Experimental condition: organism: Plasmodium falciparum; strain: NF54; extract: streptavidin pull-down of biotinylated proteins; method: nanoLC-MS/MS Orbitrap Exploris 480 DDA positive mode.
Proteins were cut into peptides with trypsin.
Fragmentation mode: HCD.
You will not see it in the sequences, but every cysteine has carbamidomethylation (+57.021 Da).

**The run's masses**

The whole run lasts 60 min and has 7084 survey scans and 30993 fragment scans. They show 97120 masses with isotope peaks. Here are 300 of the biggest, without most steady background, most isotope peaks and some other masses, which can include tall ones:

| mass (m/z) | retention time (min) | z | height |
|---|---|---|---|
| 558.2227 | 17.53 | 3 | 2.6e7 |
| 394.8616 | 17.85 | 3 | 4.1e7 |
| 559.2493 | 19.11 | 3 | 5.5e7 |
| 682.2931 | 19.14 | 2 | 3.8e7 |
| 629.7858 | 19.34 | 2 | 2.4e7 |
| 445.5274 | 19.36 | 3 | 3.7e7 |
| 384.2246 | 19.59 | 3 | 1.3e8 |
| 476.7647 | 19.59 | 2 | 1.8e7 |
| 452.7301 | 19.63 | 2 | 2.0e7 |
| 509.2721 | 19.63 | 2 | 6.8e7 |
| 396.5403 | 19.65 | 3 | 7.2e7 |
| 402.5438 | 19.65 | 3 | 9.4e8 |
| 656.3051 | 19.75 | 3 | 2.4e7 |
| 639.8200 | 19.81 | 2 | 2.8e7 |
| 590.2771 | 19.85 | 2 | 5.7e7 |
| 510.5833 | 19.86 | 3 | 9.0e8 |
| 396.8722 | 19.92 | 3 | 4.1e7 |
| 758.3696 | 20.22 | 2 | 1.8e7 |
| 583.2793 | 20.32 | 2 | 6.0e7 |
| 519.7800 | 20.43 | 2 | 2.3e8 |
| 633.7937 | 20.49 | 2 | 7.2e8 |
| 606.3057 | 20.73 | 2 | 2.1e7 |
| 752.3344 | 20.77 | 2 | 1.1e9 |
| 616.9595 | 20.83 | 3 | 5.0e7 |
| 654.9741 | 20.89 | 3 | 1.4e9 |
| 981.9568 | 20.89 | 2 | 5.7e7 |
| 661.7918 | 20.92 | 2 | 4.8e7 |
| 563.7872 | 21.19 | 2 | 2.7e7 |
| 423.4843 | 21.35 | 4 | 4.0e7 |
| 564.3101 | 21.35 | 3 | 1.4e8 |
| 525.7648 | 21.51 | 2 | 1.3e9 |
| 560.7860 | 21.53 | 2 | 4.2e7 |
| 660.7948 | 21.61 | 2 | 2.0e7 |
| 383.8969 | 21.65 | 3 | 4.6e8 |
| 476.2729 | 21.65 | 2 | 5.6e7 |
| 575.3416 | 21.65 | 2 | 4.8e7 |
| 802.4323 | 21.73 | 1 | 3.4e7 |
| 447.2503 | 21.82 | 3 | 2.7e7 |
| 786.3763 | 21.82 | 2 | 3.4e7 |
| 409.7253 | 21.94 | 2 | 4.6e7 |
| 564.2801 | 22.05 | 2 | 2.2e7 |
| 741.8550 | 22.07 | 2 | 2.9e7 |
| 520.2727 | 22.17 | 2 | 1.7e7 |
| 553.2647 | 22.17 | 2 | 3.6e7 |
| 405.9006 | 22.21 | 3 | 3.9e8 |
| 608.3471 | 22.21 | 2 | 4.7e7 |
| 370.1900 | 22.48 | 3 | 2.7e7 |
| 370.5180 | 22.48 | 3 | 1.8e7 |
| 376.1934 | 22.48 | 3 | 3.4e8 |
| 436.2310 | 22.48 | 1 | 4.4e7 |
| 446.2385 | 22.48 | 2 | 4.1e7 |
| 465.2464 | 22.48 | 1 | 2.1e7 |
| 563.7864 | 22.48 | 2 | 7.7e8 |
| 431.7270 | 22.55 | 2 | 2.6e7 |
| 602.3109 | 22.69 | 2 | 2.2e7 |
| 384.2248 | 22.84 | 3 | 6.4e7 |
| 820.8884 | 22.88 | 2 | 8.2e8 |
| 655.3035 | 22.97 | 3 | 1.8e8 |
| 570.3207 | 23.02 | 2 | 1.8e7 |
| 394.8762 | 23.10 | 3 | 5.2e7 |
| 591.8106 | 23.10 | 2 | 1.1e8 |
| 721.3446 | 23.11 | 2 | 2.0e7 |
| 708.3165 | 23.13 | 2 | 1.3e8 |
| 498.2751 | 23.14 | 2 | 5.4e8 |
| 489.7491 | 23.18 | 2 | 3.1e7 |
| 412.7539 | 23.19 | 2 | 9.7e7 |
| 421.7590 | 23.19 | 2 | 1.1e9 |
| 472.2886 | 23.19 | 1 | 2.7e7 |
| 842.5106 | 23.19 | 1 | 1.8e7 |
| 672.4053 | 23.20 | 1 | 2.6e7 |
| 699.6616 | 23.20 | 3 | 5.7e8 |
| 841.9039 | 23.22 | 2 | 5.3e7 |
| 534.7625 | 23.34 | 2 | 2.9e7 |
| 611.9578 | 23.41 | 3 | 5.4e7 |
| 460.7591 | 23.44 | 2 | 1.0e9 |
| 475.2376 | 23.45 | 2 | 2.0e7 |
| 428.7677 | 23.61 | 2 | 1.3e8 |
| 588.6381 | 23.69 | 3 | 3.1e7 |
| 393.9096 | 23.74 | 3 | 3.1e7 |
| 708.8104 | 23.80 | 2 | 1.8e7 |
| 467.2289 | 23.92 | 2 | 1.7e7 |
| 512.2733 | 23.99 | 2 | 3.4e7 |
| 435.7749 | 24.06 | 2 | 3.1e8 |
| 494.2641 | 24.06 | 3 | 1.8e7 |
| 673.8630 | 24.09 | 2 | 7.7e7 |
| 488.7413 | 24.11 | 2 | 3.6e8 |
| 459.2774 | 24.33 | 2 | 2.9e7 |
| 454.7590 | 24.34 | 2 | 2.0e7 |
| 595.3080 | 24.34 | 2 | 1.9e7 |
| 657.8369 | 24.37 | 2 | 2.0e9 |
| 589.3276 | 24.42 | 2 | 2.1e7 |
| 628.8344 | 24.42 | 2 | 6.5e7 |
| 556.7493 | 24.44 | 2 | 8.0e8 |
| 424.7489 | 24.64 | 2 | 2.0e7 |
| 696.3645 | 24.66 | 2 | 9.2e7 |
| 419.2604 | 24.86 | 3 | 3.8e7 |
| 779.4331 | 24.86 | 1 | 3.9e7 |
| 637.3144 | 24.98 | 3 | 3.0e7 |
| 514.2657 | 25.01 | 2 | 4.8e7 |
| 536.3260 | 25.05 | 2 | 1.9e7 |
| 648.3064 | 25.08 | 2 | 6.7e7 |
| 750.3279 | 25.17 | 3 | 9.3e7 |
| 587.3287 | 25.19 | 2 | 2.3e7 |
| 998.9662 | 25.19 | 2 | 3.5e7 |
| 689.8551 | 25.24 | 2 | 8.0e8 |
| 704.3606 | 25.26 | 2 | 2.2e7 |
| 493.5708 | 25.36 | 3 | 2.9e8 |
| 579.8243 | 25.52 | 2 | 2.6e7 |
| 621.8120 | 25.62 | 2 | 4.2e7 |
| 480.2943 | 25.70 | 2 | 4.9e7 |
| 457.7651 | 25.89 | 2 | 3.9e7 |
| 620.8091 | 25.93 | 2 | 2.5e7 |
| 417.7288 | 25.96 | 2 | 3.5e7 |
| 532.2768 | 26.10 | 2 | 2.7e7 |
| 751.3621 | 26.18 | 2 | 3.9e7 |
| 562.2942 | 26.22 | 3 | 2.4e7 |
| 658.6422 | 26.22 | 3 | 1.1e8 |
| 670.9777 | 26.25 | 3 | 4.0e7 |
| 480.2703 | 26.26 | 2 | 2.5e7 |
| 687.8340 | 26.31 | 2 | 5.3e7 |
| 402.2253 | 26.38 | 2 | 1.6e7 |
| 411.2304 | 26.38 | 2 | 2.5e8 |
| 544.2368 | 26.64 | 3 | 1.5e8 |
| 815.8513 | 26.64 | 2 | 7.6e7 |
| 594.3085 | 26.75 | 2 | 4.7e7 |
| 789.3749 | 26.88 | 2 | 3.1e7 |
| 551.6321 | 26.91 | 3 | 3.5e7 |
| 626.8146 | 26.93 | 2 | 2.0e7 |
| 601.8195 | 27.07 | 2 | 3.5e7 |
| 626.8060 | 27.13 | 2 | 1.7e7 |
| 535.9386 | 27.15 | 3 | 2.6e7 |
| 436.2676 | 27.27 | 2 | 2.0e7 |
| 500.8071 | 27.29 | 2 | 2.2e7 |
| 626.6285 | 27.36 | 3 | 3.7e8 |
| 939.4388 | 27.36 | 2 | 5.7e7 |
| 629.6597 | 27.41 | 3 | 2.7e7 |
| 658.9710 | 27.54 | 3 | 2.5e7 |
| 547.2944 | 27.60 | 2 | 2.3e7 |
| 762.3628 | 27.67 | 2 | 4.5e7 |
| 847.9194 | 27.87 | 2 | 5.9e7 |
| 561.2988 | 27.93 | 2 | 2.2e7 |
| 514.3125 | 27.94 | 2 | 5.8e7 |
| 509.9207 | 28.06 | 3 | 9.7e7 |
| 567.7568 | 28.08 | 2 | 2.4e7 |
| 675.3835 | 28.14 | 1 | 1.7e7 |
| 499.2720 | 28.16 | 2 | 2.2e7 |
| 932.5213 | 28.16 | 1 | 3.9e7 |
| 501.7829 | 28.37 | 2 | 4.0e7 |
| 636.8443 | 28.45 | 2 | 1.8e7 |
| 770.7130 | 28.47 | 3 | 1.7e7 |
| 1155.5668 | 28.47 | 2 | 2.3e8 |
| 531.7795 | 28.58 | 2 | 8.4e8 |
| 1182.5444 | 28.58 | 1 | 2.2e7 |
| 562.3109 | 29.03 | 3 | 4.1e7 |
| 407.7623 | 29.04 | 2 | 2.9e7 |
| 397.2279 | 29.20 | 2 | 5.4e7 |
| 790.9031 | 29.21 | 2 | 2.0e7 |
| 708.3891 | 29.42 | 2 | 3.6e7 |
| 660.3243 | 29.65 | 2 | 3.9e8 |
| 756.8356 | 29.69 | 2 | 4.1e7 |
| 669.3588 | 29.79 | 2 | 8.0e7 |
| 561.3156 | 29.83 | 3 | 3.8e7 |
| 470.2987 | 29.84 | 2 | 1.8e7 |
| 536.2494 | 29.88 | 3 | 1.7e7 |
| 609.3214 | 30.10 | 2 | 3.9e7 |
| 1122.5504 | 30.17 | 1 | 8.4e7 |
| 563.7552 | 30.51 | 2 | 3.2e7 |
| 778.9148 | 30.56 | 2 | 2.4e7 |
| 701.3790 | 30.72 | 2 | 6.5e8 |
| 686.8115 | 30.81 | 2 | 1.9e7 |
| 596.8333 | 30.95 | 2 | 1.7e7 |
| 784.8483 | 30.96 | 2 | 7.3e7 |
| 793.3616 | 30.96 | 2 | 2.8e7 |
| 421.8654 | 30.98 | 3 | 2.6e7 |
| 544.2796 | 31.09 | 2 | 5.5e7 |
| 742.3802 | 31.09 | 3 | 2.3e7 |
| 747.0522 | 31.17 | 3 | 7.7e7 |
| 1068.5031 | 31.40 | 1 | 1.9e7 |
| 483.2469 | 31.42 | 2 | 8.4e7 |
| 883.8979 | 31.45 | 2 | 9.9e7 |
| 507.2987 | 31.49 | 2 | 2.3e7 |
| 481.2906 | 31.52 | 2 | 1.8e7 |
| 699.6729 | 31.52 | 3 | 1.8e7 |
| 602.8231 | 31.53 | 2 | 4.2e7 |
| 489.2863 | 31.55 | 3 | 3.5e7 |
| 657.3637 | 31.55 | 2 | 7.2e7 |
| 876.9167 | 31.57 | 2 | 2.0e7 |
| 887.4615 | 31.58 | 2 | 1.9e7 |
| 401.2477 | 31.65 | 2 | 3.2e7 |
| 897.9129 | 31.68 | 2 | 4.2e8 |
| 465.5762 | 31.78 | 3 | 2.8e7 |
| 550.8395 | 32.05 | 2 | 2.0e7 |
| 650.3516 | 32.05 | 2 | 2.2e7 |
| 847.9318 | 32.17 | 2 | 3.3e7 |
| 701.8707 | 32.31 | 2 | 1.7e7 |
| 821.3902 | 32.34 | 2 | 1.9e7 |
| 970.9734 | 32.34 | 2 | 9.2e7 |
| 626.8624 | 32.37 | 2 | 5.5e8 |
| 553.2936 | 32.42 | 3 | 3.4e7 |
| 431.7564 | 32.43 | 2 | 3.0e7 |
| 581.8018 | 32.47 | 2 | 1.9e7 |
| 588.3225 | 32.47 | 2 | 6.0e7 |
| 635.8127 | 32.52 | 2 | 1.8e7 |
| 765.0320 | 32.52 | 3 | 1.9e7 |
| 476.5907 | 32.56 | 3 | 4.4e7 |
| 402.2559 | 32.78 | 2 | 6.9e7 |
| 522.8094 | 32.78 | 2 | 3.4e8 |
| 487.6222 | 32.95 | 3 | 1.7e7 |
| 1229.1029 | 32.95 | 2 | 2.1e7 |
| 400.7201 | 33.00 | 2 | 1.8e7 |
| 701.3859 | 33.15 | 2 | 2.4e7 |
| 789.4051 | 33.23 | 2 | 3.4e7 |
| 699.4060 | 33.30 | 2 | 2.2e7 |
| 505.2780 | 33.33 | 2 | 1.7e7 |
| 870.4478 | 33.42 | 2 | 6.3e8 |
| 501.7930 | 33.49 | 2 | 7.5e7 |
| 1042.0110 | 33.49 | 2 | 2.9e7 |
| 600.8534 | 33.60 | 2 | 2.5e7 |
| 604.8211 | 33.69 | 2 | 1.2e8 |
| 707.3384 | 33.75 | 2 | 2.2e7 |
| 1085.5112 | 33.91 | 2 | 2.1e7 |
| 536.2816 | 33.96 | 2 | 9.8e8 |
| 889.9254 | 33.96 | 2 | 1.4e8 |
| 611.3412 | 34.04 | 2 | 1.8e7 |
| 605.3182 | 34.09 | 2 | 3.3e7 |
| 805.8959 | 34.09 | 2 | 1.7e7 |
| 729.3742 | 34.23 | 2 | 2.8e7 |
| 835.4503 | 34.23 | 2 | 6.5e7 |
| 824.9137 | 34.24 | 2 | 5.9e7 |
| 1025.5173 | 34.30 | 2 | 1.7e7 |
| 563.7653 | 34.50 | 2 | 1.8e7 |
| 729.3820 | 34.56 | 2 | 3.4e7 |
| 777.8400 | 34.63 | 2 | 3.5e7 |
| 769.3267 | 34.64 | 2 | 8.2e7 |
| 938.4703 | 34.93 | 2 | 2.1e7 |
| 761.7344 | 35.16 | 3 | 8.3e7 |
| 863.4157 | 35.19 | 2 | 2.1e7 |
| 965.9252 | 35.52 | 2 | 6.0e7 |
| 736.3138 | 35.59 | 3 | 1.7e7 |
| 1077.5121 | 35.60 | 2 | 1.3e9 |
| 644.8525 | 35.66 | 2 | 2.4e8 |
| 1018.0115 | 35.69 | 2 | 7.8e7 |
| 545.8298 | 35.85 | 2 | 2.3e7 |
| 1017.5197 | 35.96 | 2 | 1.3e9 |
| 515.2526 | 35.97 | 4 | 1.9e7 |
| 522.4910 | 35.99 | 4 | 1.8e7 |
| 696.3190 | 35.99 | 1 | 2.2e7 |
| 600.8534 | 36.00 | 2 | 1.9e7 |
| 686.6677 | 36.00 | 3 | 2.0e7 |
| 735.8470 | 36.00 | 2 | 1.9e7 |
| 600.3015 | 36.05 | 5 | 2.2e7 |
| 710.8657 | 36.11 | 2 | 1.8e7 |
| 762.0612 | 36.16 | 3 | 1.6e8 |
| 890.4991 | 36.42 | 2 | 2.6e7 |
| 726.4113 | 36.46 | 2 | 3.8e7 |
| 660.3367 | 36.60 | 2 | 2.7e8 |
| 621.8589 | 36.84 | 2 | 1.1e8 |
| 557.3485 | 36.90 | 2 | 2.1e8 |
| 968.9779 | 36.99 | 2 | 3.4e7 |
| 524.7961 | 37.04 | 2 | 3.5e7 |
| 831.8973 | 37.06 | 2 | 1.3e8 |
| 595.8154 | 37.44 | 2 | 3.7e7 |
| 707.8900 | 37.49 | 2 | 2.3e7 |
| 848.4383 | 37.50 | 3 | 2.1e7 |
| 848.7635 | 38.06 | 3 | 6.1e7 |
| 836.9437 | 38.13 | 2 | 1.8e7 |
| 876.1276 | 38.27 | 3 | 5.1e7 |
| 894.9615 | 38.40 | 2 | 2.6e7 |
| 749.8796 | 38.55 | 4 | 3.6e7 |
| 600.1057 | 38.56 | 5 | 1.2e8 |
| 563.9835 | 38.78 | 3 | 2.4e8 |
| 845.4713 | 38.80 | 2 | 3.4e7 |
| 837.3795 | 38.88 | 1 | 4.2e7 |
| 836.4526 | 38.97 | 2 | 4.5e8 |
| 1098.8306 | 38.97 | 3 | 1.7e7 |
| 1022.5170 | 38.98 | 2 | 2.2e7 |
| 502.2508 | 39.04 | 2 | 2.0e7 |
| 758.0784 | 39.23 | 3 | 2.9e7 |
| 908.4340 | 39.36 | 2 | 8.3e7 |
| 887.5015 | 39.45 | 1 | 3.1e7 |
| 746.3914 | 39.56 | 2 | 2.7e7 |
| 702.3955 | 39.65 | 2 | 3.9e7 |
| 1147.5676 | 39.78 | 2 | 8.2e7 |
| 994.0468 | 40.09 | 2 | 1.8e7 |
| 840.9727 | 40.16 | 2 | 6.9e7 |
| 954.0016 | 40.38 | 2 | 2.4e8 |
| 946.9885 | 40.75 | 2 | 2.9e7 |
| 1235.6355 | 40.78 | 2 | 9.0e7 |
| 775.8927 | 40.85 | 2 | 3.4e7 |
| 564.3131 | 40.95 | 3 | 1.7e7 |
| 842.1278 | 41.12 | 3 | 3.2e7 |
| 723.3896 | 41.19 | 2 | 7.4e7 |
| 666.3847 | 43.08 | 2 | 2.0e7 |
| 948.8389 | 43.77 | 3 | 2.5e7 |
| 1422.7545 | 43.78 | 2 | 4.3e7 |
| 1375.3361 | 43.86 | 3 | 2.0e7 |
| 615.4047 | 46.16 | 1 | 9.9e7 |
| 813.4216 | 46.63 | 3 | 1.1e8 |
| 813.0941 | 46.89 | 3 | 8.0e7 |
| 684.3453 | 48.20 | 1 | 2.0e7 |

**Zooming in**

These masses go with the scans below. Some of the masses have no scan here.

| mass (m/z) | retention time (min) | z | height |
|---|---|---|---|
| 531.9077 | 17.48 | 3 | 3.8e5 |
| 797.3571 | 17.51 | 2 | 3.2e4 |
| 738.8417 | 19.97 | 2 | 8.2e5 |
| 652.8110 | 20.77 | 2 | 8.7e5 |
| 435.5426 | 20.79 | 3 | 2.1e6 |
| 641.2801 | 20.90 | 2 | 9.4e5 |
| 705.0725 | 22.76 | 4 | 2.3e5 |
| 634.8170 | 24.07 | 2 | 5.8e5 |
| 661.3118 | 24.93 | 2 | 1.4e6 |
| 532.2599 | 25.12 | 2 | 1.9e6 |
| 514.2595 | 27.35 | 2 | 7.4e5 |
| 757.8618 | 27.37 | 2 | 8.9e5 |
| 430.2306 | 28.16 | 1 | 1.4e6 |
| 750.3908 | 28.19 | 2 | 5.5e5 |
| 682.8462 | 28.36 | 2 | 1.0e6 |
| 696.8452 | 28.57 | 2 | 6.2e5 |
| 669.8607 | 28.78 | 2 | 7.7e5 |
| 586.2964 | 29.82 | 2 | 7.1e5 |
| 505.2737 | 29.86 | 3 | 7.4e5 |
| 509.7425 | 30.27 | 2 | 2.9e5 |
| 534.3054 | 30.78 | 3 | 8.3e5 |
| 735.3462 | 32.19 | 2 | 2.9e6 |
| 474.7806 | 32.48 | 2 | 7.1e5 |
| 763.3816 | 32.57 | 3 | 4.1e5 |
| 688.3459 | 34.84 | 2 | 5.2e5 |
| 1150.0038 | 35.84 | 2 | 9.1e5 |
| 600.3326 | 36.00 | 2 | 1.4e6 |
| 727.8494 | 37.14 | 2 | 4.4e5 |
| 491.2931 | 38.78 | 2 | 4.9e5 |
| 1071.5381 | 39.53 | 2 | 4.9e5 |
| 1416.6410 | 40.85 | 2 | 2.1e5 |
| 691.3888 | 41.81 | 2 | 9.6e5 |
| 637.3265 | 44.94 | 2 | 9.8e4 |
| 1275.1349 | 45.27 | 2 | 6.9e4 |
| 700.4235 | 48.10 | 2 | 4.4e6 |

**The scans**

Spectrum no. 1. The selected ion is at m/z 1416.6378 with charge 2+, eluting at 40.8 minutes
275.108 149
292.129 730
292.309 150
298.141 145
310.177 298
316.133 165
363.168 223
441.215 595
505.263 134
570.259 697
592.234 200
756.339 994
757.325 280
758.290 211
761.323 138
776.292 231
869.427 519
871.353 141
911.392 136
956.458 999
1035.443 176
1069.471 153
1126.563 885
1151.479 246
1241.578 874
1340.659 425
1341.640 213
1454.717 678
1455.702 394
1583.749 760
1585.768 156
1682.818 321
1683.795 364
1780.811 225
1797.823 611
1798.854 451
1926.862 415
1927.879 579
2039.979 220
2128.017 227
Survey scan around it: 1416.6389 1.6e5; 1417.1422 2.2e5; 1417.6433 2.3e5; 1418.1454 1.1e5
Match: YQANDNSLEDVENVDGLSLWEMYK (very strong)
Peak labels: 292.129 (b2), 310.177 (y2), 363.168 (b3), 441.215 (y3), 570.259 (y4), 592.234 (b5), 756.339 (y5), 776.292 (b7-17), 869.427 (y6), 956.458 (y7), 1035.443 (b9), 1126.563 (y9), 1241.578 (y10), 1340.659 (y11), 1454.717 (y12), 1583.749 (y13), 1682.818 (y14), 1780.811 (y15-17), 1797.823 (y15), 1926.862 (y16), 1927.879 (y16+i), 2039.979 (y17)

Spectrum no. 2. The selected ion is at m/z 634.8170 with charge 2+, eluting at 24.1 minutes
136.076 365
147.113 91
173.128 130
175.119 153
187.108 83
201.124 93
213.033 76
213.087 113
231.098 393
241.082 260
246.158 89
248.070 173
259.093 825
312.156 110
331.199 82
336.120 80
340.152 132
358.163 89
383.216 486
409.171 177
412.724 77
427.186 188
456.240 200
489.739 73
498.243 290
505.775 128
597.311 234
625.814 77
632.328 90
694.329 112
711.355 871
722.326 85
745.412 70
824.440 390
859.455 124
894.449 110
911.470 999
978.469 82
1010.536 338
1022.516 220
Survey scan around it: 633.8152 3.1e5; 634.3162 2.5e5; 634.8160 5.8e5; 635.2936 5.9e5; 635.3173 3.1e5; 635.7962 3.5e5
Match: EEVSINVDHAR (very strong)
Peak labels: 173.128 (internal SI-28), 175.119 (y1), 187.108 (internal VS), 201.124 (internal SI), 231.098 (a2), 241.082 (b2-18), 246.158 (y2), 259.093 (b2), 340.152 (b3-18), 358.163 (b3), 383.216 (y3), 412.724 (y7^2), 427.186 (b4-18), 456.240 (y8^2), 498.243 (y4), 505.775 (y9^2), 597.311 (y5), 625.814 (precursor-18^2), 694.329 (y6-17), 711.355 (y6), 824.440 (y7), 894.449 (y8-17), 911.470 (y8), 1010.536 (y9)

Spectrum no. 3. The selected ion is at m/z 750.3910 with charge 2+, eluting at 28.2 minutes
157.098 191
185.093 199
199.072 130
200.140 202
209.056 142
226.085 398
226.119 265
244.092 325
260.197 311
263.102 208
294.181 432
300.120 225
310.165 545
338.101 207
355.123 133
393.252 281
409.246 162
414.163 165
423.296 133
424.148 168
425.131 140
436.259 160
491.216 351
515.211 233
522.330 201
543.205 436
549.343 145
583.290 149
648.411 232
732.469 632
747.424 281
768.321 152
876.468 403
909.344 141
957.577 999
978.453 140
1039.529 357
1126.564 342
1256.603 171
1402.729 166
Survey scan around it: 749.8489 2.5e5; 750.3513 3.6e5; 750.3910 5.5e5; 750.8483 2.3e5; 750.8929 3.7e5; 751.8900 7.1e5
Match: PSDNEPQPLLVYK (very strong)
Peak labels: 157.098 (a2), 185.093 (b2), 300.120 (b3), 409.246 (y3), 414.163 (b4), 423.296 (internal PLLV), 436.259 (internal PQPL), 515.211 (a5), 522.330 (y4), 543.205 (b5), 549.343 (internal PQPLL), 648.411 (internal PQPLLV), 732.469 (y6), 768.321 (b7), 957.577 (y8), 978.453 (b9), 1402.729 (y12)

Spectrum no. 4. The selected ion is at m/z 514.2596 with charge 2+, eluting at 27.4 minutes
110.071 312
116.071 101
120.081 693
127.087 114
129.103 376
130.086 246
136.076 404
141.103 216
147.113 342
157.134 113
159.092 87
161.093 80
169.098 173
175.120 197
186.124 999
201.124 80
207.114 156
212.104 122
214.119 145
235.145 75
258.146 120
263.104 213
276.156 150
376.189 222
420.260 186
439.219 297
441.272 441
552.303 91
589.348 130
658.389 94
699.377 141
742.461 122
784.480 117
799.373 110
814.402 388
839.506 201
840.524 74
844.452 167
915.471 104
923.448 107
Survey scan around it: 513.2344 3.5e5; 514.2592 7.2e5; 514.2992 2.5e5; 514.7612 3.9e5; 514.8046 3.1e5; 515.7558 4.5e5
Match: NVDFLYEK (very strong)
Peak labels: 120.081 (immonium F), 129.103 (y1-18), 130.086 (y1-17), 136.076 (immonium Y), 147.113 (y1), 186.124 (a2), 214.119 (b2), 258.146 (y2-18), 263.104 (internal DF), 276.156 (y2), 376.189 (internal DFL), 439.219 (y3), 552.303 (y4), 699.377 (y5), 814.402 (y6)

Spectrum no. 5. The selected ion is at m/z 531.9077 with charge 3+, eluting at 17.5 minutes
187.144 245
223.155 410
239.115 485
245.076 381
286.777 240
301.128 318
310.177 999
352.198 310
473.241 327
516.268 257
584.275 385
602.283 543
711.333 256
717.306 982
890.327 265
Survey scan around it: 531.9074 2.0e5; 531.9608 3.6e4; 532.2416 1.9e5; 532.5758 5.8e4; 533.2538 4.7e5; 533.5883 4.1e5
Match: LTHYSSSTDEYYK (strong)
Peak labels: 187.144 (a2), 239.115 (internal TH), 245.076 (internal DE), 301.128 (internal HY), 310.177 (y2), 352.198 (b3), 473.241 (y3), 584.275 (y4-18), 717.306 (y5)

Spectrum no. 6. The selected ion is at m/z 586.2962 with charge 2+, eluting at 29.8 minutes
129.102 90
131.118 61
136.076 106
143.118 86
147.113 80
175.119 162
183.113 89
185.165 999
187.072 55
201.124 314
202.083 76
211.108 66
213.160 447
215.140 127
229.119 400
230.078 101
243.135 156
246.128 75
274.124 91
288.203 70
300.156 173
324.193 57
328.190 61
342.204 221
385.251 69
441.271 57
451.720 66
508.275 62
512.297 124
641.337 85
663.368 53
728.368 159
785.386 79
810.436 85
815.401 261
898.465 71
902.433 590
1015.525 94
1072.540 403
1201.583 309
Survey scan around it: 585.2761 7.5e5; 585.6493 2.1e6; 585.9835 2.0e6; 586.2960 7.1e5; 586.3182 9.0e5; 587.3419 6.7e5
Match: ICIFYNDVK (strong)
Peak labels: 129.102 (y1-18), 136.076 (immonium Y), 147.113 (y1), 246.128 (a2), 274.124 (b2), 785.386 (y6), 898.465 (y7)
Further peaks fit a co-eluting peptide: IVEVIEGLSSSESHIR/3 at m/z 585.65, with 175.119 (y1), 213.160 (b2), 288.203 (y2), 342.204 (b3), 441.271 (b4), 512.297 (y4), 641.337 (y5), 728.368 (y6), 815.401 (y7), 902.433 (y8), 1072.540 (y10), 1201.583 (y11)

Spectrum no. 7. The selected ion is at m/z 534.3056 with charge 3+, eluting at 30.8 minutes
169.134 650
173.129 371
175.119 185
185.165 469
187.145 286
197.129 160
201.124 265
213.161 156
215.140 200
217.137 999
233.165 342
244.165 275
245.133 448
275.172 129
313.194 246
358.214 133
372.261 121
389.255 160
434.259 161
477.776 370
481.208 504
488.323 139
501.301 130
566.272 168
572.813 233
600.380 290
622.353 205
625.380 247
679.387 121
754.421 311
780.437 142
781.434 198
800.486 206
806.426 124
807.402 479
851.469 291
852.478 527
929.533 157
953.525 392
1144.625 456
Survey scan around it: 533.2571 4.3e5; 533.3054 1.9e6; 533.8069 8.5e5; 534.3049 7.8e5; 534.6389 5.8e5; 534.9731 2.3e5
Match: IMLVGSAESLVEKPK (very strong)
Peak labels: 217.137 (a2), 244.165 (y2), 245.133 (b2), 358.214 (b3), 372.261 (y3), 501.301 (y4), 572.813 (y11^2), 600.380 (y5), 622.353 (y12^2), 679.387 (b13^2), 800.486 (y7), 929.533 (y8), 1144.625 (y11)

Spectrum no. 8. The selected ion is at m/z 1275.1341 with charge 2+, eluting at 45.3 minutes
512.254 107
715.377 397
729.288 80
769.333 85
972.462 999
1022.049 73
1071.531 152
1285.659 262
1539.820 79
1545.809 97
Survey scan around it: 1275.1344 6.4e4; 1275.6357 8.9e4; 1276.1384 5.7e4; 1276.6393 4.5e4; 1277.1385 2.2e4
Match: AGPNTNSSQFFITLVPCPWLDGK (weak)
Peak labels: 715.377 (y6), 769.333 (internal PCPWLD), 972.462 (y8), 1071.531 (y9), 1285.659 (y11), 1545.809 (y13)

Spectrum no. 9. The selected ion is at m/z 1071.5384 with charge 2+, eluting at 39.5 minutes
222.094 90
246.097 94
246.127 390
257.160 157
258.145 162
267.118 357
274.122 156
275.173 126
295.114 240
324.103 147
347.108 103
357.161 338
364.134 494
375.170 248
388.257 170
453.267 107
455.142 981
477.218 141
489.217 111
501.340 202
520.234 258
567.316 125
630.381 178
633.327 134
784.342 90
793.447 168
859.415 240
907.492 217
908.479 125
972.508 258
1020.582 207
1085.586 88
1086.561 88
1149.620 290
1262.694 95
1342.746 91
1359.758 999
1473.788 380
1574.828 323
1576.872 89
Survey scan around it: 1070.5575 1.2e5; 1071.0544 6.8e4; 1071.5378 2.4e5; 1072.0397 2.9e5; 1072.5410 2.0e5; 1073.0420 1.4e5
Match: MYCITNPIELNYELIQK (very strong)
Peak labels: 246.127 (internal CI-28), 257.160 (y2-18), 258.145 (y2-17), 267.118 (a2), 274.122 (internal CI), 275.173 (y2), 295.114 (b2), 324.103 (internal YC), 357.161 (internal CIT-18), 375.170 (internal CIT), 388.257 (y3), 455.142 (b3), 489.217 (internal CITN), 501.340 (y4), 567.316 (internal PIELN), 630.381 (y5), 793.447 (y6), 907.492 (y7), 1020.582 (y8), 1149.620 (y9), 1262.694 (y10), 1342.746 (y11-17), 1359.758 (y11), 1473.788 (y12), 1574.828 (y13)

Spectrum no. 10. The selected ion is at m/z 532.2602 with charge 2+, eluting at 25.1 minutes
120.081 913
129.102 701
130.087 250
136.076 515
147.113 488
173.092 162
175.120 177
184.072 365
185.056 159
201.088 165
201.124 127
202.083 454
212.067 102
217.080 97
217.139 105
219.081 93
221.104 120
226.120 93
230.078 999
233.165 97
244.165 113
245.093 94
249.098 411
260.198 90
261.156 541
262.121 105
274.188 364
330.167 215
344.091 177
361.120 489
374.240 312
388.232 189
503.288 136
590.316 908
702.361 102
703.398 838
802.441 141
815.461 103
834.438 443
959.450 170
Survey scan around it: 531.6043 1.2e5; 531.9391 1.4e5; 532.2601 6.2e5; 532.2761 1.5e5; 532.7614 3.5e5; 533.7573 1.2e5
Match: NDMLSELNK (very strong)
Peak labels: 129.102 (y1-18), 130.087 (y1-17), 147.113 (y1), 201.124 (internal LS), 202.083 (a2), 212.067 (b2-18), 217.080 (internal SE), 230.078 (b2), 261.156 (y2), 330.167 (internal LSE), 344.091 (b3-17), 361.120 (b3), 374.240 (y3), 503.288 (y4), 590.316 (y5), 703.398 (y6), 834.438 (y7)

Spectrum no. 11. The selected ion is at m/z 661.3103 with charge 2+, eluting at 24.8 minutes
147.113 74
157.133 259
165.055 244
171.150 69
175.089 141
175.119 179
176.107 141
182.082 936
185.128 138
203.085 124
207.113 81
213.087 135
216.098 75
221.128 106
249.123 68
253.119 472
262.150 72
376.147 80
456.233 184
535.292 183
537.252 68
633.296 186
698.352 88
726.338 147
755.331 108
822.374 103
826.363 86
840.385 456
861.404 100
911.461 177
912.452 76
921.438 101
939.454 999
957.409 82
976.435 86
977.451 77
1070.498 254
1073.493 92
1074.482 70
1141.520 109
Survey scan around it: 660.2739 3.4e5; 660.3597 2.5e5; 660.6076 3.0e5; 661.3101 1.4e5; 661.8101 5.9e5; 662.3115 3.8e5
Match: FTPDYYPYQK (strong)
Peak labels: 147.113 (y1), 221.128 (a2), 249.123 (b2), 535.292 (y4), 537.252 (y8^2), 698.352 (y5), 861.404 (y6), 976.435 (y7), 1073.493 (y8)

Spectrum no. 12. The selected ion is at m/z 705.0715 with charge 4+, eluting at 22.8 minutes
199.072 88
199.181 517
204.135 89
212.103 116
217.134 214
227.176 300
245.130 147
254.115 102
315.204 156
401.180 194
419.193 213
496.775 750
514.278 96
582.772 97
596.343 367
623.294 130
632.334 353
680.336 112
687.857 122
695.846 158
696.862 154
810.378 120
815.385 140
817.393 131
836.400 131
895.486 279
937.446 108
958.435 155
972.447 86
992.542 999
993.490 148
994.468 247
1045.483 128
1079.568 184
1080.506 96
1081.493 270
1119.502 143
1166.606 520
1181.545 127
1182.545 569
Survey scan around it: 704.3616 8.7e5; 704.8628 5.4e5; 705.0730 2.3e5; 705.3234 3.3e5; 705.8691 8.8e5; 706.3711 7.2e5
Match: DTNPNSVDQNIEENKFEDVDHTTR (weak)
Peak labels: 199.072 (b2-18), 514.278 (y4), 810.378 (y13^2), 972.447 (y8), 1045.483 (y17^2)

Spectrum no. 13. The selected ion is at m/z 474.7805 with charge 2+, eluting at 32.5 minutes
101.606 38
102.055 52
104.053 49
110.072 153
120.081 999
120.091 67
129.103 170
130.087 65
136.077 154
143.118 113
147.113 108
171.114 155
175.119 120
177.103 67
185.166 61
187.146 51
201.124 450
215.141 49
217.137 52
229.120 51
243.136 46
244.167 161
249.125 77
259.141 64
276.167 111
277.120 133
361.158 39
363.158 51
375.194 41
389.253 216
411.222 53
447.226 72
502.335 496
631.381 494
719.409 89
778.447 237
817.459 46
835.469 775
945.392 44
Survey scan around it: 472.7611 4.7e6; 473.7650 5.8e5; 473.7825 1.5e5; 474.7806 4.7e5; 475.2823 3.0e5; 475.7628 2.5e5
Match: LGFEIITR (very strong)
Peak labels: 102.055 (immonium E), 120.081 (immonium F), 143.118 (a2), 171.114 (b2), 175.119 (y1), 187.146 (internal IT-28), 215.141 (internal IT), 243.136 (internal EI), 249.125 (internal FE-28), 259.141 (y2-17), 276.167 (y2), 277.120 (internal FE), 389.253 (y3), 447.226 (b4), 502.335 (y4), 631.381 (y5), 778.447 (y6), 817.459 (y7-18), 835.469 (y7)

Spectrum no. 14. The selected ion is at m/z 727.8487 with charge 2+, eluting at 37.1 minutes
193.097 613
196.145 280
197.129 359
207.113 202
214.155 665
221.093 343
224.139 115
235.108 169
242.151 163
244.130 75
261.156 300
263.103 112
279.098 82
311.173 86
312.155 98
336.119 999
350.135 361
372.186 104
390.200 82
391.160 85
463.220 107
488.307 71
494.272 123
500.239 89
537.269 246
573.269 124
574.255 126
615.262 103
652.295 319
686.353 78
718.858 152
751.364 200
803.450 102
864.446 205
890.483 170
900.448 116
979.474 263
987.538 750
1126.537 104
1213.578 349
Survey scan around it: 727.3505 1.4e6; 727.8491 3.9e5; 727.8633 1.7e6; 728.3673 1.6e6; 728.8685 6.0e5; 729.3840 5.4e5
Match: no peptide assigned

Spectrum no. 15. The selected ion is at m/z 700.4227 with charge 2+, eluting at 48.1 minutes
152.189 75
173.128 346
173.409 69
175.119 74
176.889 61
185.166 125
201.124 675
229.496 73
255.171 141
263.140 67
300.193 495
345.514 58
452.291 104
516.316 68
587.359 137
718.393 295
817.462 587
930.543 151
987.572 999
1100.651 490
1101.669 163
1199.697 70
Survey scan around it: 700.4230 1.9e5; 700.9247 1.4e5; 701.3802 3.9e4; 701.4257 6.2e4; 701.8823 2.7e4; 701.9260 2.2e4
Match: SLVIGIVMAEVLR (very strong)
Peak labels: 173.128 (a2), 175.119 (y1), 201.124 (b2), 300.193 (b3), 452.291 (b5-18), 516.316 (y4), 587.359 (y5), 718.393 (y6), 817.462 (y7), 930.543 (y8), 987.572 (y9), 1100.651 (y10)

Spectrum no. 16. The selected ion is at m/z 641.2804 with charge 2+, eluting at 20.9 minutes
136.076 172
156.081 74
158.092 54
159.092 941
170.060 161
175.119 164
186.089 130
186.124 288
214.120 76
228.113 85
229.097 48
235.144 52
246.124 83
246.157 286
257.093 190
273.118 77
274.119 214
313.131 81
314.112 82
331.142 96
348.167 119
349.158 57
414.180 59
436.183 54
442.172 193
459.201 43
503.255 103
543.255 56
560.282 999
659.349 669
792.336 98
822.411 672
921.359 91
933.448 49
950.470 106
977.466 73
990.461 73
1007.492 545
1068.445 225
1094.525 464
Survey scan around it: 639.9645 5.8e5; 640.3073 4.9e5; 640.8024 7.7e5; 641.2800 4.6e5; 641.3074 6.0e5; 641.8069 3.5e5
Match: NVFENCDVER (strong)
Peak labels: 158.092 (y1-17), 175.119 (y1), 186.124 (a2), 214.120 (b2), 792.336 (y6), 921.359 (y7), 1068.445 (y8)

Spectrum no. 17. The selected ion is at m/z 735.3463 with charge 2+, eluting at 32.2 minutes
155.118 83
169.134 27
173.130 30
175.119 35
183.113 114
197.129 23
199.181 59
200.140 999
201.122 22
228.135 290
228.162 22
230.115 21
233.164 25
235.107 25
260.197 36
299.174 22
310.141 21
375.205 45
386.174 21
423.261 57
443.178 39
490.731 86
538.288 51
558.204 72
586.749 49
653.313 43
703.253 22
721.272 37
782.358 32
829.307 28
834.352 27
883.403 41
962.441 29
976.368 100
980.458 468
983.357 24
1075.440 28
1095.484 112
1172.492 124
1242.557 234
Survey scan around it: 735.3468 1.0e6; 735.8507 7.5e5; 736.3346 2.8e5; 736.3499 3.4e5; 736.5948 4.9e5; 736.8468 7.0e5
Match: NIFDPTEDDYLK (very strong)
Peak labels: 200.140 (a2), 228.135 (b2), 260.197 (y2), 375.205 (b3), 423.261 (y3), 443.178 (internal DPTE), 490.731 (y8^2), 538.288 (y4), 558.204 (internal PTEDD), 653.313 (y5), 721.272 (internal PTEDDY), 782.358 (y6), 883.403 (y7), 962.441 (y8-18), 980.458 (y8), 1095.484 (y9), 1242.557 (y10)

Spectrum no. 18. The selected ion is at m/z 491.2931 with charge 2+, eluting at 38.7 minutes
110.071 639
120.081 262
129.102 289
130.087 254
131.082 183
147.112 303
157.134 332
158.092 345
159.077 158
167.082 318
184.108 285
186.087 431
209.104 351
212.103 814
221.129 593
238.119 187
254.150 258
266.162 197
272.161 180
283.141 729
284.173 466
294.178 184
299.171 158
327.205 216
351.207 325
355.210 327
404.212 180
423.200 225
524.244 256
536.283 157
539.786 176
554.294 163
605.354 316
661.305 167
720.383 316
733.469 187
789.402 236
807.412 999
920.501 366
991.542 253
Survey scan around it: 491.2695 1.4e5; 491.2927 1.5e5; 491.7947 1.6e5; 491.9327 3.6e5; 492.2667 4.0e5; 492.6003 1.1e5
Match: TFLNVIFK (weak)
Peak labels: 120.081 (immonium F), 129.102 (y1-18), 130.087 (y1-17), 147.112 (y1), 221.129 (a2), 294.178 (y2), 733.469 (y6)

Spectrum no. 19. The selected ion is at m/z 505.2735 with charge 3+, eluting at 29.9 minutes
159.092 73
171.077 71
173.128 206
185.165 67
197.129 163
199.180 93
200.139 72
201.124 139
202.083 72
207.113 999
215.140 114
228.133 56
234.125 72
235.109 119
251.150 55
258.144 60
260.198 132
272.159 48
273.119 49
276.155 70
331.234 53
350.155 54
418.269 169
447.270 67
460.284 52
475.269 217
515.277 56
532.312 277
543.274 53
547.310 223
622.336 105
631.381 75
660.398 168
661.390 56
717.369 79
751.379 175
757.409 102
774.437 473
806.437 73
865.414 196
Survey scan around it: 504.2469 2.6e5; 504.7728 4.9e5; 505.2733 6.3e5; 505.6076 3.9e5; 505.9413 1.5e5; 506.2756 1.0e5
Match: ELLHFENVNSALK (strong)
Peak labels: 201.124 (y4-17^2), 215.140 (a2), 258.144 (y5-17^2), 260.198 (y2), 272.159 (internal SAL), 273.119 (internal NSA), 331.234 (y3), 418.269 (y4), 475.269 (b4-18), 532.312 (y5), 622.336 (b5-18), 631.381 (y6), 751.379 (b6-18), 757.409 (precursor^2), 865.414 (b7-18)

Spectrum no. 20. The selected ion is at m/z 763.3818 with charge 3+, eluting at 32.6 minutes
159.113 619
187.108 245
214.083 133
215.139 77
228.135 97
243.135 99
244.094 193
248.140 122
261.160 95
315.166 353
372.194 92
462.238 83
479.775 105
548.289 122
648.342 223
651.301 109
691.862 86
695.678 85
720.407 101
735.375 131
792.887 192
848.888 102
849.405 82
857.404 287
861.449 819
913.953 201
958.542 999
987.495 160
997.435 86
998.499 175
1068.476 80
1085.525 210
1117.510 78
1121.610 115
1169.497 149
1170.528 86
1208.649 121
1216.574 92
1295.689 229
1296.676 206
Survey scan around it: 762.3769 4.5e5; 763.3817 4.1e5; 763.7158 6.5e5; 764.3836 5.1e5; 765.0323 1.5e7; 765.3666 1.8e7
Match: SVQFLEDSSPLSHPIRPESY (very strong)
Peak labels: 159.113 (a2), 187.108 (b2), 215.139 (internal LE-28), 228.135 (internal VQ), 243.135 (internal LE), 261.160 (internal FL), 315.166 (b3), 462.238 (b4), 648.342 (y11^2), 651.301 (y5), 691.862 (y12^2), 735.375 (y13^2), 792.887 (y14^2), 848.888 (y15-17^2), 857.404 (y15^2), 861.449 (y7), 913.953 (y16^2), 987.495 (y17^2), 998.499 (y8), 1085.525 (y9), 1295.689 (y11)

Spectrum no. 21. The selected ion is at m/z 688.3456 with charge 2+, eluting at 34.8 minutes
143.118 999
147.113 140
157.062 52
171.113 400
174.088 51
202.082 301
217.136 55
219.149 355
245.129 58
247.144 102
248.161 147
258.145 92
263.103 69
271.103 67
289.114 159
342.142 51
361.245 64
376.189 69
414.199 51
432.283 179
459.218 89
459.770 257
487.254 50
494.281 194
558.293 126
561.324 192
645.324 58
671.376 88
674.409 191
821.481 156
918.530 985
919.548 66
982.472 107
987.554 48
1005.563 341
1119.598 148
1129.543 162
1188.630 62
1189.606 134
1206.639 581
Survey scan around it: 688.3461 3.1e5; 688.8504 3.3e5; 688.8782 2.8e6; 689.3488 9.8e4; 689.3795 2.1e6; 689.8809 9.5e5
Match: FVFSEDDILYK (strong)
Peak labels: 147.113 (y1), 219.149 (a2), 247.144 (b2), 982.472 (y8), 1129.543 (y9)

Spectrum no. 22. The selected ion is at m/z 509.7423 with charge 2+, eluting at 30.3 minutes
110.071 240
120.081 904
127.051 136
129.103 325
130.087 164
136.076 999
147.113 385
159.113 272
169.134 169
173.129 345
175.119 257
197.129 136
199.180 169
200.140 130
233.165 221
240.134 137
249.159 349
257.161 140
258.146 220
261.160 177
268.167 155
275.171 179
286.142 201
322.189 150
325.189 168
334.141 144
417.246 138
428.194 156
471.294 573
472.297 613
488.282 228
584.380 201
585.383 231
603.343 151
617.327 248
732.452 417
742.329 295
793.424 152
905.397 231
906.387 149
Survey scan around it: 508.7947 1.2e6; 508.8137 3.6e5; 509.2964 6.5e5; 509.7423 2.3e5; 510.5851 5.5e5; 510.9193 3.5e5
Match: IYADFMMK (strong)
Peak labels: 120.081 (immonium F), 129.103 (y1-18), 130.087 (y1-17), 136.076 (immonium Y), 147.113 (y1), 249.159 (a2), 334.141 (internal ADF), 742.329 (y6), 905.397 (y7)

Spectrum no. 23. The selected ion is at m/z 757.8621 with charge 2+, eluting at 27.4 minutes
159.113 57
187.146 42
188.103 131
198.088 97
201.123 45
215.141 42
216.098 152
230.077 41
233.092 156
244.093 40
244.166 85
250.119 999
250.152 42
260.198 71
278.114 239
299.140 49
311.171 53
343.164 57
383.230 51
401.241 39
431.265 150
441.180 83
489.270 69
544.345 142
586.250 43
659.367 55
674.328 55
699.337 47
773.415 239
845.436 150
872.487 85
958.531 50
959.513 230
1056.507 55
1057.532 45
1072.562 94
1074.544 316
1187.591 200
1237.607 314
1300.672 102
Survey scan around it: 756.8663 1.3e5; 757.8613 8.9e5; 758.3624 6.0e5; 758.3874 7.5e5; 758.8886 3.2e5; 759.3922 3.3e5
Match: NYYDSVNDLGNIK (very strong)
Peak labels: 230.077 (internal ND), 250.119 (a2), 260.198 (y2), 278.114 (b2), 343.164 (internal NDL), 431.265 (y4), 441.180 (b3), 544.345 (y5), 659.367 (y6), 773.415 (y7), 872.487 (y8), 959.513 (y9), 1074.544 (y10), 1237.607 (y11)
Further peaks fit a co-eluting peptide: NTIDNINEINDIK/2 at m/z 758.39, with 216.098 (b2), 489.270 (y4), 845.436 (y7), 1072.562 (y9), 1187.591 (y10), 1300.672 (y11)

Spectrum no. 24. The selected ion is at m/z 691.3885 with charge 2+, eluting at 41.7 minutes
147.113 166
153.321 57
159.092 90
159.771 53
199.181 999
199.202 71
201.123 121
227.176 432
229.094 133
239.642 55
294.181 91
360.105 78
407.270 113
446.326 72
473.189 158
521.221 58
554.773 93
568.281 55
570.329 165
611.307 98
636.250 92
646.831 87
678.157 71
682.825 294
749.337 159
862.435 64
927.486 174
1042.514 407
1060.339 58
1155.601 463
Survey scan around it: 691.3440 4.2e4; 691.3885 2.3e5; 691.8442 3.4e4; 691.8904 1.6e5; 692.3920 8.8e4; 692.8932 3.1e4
Match: LLIDDELYLFK (very strong)
Peak labels: 147.113 (y1), 199.181 (a2), 227.176 (b2), 294.181 (y2), 360.105 (internal DDE), 407.270 (y3), 473.189 (internal IDDE), 570.329 (y4), 927.486 (y7), 1042.514 (y8), 1155.601 (y9)

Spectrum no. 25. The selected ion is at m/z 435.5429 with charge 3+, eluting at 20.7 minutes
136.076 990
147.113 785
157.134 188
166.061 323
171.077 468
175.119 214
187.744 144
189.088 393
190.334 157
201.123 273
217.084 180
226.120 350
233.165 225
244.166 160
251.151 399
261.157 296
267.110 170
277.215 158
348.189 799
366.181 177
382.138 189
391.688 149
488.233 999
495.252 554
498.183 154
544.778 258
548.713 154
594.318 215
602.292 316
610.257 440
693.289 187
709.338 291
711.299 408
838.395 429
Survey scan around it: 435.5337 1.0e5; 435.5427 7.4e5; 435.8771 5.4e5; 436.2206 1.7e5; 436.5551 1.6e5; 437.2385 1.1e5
Match: TDIHEDVFSNK (very strong)
Peak labels: 147.113 (y1), 189.088 (a2), 217.084 (b2), 251.151 (internal IH), 261.157 (y2), 267.110 (internal HE), 348.189 (y3), 366.181 (internal DIH), 382.138 (internal HED), 488.233 (y8^2), 495.252 (y4), 544.778 (y9^2), 594.318 (y5), 602.292 (y10^2), 693.289 (b6-18), 709.338 (y6), 711.299 (b6), 838.395 (y7)

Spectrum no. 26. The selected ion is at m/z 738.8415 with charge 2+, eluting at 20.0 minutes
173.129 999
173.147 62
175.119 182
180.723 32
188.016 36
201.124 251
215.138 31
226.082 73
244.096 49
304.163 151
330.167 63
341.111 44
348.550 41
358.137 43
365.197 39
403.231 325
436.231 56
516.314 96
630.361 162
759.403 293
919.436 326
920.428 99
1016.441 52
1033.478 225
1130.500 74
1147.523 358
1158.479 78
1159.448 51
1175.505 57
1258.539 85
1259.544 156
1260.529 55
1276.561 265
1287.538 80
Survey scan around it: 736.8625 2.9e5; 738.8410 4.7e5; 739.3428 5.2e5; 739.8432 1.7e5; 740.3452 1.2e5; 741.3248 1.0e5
Match: SIENNCENIVER (very strong)
Peak labels: 173.129 (a2), 175.119 (y1), 201.124 (b2), 226.082 (internal EN-18), 244.096 (internal EN), 304.163 (y2), 330.167 (b3), 358.137 (internal ENN), 403.231 (y3), 516.314 (y4), 630.361 (y5), 759.403 (y6), 919.436 (y7), 1016.441 (y8-17), 1033.478 (y8), 1130.500 (y9-17), 1147.523 (y9), 1258.539 (y10-18), 1259.544 (y10-17), 1276.561 (y10)

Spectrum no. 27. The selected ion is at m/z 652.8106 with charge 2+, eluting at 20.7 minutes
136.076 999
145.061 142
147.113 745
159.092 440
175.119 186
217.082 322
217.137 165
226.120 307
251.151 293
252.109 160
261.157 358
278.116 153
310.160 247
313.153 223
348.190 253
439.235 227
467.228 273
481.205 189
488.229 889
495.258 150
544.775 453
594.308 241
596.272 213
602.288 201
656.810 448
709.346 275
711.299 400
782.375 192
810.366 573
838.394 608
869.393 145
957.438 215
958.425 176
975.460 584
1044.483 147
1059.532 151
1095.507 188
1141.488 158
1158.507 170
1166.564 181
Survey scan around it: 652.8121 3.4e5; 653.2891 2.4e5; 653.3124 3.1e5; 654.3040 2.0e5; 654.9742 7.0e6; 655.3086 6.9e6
Same neutral mass as scan 25, at another charge and at about the same time. Shared peaks include scan 25's y2, y3, y4, y6, y7, y8^2, y9^2 and y10^2.
Match: TDIHEDVFSNK (very strong)
Peak labels: 147.113 (y1), 217.082 (b2), 251.151 (internal IH), 261.157 (y2), 348.190 (y3), 439.235 (a4), 467.228 (b4), 481.205 (internal HEDV), 488.229 (y8^2), 495.258 (y4), 544.775 (y9^2), 596.272 (b5), 602.288 (y10^2), 709.346 (y6), 711.299 (b6), 782.375 (a7), 810.366 (b7), 838.394 (y7), 957.438 (b8), 958.425 (y8-17), 975.460 (y8), 1044.483 (b9), 1141.488 (b10-17), 1158.507 (b10)

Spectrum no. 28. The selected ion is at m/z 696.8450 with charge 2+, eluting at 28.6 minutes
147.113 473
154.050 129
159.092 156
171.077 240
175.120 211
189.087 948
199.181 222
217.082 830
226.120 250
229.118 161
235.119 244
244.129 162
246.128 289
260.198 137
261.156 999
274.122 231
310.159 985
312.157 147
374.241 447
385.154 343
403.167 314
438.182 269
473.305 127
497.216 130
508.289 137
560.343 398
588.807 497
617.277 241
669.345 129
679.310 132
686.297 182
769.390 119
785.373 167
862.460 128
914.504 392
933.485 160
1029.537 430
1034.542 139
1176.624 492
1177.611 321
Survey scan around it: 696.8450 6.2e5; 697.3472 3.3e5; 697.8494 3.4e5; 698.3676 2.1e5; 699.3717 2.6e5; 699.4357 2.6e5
Match: unknown

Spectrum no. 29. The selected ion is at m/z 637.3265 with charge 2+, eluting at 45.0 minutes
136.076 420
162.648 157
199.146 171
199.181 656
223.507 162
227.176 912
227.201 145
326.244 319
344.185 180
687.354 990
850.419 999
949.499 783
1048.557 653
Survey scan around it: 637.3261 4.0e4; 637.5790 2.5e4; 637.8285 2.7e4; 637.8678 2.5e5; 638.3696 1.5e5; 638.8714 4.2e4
Match: unassigned

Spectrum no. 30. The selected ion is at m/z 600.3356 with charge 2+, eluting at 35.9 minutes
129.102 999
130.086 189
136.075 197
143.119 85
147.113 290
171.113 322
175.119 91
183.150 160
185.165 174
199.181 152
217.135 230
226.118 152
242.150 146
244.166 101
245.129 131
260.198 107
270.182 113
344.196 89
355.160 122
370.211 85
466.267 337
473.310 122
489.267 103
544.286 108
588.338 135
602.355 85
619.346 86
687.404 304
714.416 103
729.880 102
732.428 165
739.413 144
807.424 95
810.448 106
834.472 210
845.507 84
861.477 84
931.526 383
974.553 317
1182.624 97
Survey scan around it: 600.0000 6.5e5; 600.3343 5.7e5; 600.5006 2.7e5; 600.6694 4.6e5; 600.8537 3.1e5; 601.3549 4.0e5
Match: PQEILELTTR (very strong)
Peak labels: 175.119 (y1), 226.118 (b2), 355.160 (b3), 619.346 (y5), 714.416 (y6-18), 732.428 (y6), 845.507 (y7), 974.553 (y8)

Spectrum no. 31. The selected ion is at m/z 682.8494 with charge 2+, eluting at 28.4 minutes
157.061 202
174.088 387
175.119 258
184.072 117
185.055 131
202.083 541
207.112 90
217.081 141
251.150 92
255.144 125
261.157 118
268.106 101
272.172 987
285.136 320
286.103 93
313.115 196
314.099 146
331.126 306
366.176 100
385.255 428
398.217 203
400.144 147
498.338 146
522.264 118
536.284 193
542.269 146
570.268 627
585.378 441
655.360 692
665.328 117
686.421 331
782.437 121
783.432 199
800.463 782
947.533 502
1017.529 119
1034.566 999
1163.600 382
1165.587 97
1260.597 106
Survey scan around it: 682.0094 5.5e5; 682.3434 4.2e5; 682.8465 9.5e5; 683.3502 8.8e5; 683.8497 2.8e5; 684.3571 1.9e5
Match: NSESFNTSIIPR (very strong)
Peak labels: 174.088 (a2), 175.119 (y1), 184.072 (b2-18), 185.055 (b2-17), 202.083 (b2), 217.081 (internal SE), 255.144 (y2-17), 272.172 (y2), 313.115 (b3-18), 314.099 (b3-17), 331.126 (b3), 385.255 (y3), 400.144 (b4-18), 498.338 (y4), 585.378 (y5), 686.421 (y6), 783.432 (y7-17), 800.463 (y7), 947.533 (y8), 1017.529 (y9-17), 1034.566 (y9), 1163.600 (y10)

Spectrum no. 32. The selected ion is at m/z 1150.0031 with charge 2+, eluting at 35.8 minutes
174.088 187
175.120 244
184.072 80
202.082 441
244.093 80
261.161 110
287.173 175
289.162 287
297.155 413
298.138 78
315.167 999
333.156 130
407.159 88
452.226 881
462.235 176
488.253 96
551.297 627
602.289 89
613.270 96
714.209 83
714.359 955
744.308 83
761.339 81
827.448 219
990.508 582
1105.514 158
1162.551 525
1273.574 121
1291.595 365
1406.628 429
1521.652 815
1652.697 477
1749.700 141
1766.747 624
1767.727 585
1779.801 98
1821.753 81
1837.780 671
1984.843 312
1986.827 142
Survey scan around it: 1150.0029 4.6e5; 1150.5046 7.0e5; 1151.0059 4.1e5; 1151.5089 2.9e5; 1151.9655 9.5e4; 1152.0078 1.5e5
Match: NSLFANMDDEGDYIYVYNR (very strong)
Peak labels: 174.088 (a2), 175.120 (y1), 184.072 (b2-18), 202.082 (b2), 261.161 (internal LF), 287.173 (a3), 289.162 (y2), 297.155 (b3-18), 298.138 (b3-17), 315.167 (b3), 333.156 (internal FAN), 452.226 (y3), 462.235 (b4), 551.297 (y4), 714.359 (y5), 761.339 (y12^2), 827.448 (y6), 990.508 (y7), 1162.551 (y9), 1291.595 (y10), 1406.628 (y11), 1521.652 (y12), 1652.697 (y13), 1749.700 (y14-17), 1766.747 (y14), 1837.780 (y15), 1984.843 (y16)

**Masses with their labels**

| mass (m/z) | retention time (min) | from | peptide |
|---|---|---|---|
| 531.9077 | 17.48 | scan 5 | LTHYSSSTDEYYK |
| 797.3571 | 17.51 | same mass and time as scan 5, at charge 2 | LTHYSSSTDEYYK |
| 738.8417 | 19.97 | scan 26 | SIENNCENIVER |
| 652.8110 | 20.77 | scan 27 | TDIHEDVFSNK |
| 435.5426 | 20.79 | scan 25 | TDIHEDVFSNK |
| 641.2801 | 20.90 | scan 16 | NVFENCDVER |
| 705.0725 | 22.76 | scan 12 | DTNPNSVDQNIEENKFEDVDHTTR (uncertain) |
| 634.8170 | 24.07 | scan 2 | EEVSINVDHAR |
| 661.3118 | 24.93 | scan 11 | FTPDYYPYQK |
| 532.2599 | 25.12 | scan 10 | NDMLSELNK |
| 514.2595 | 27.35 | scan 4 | NVDFLYEK |
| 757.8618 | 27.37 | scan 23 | NYYDSVNDLGNIK |
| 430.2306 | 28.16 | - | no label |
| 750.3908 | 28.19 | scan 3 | PSDNEPQPLLVYK |
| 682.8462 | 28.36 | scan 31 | NSESFNTSIIPR |
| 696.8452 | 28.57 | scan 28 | no label |
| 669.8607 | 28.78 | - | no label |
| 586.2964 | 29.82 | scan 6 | ICIFYNDVK |
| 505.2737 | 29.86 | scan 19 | ELLHFENVNSALK |
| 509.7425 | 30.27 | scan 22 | IYADFMMK |
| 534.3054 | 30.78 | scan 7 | IMLVGSAESLVEKPK |
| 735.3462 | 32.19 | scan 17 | NIFDPTEDDYLK |
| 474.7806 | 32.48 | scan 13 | LGFEIITR |
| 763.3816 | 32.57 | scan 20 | SVQFLEDSSPLSHPIRPESY |
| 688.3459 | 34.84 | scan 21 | FVFSEDDILYK |
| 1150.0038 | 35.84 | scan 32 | NSLFANMDDEGDYIYVYNR |
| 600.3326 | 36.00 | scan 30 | PQEILELTTR |
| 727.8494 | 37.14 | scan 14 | no label |
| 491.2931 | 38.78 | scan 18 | TFLNVIFK (uncertain) |
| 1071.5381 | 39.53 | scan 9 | MYCITNPIELNYELIQK |
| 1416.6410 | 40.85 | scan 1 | YQANDNSLEDVENVDGLSLWEMYK |
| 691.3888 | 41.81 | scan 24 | LLIDDELYLFK |
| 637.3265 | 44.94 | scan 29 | no label |
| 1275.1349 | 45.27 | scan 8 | AGPNTNSSQFFITLVPCPWLDGK (uncertain) |
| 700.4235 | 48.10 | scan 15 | SLVIGIVMAEVLR |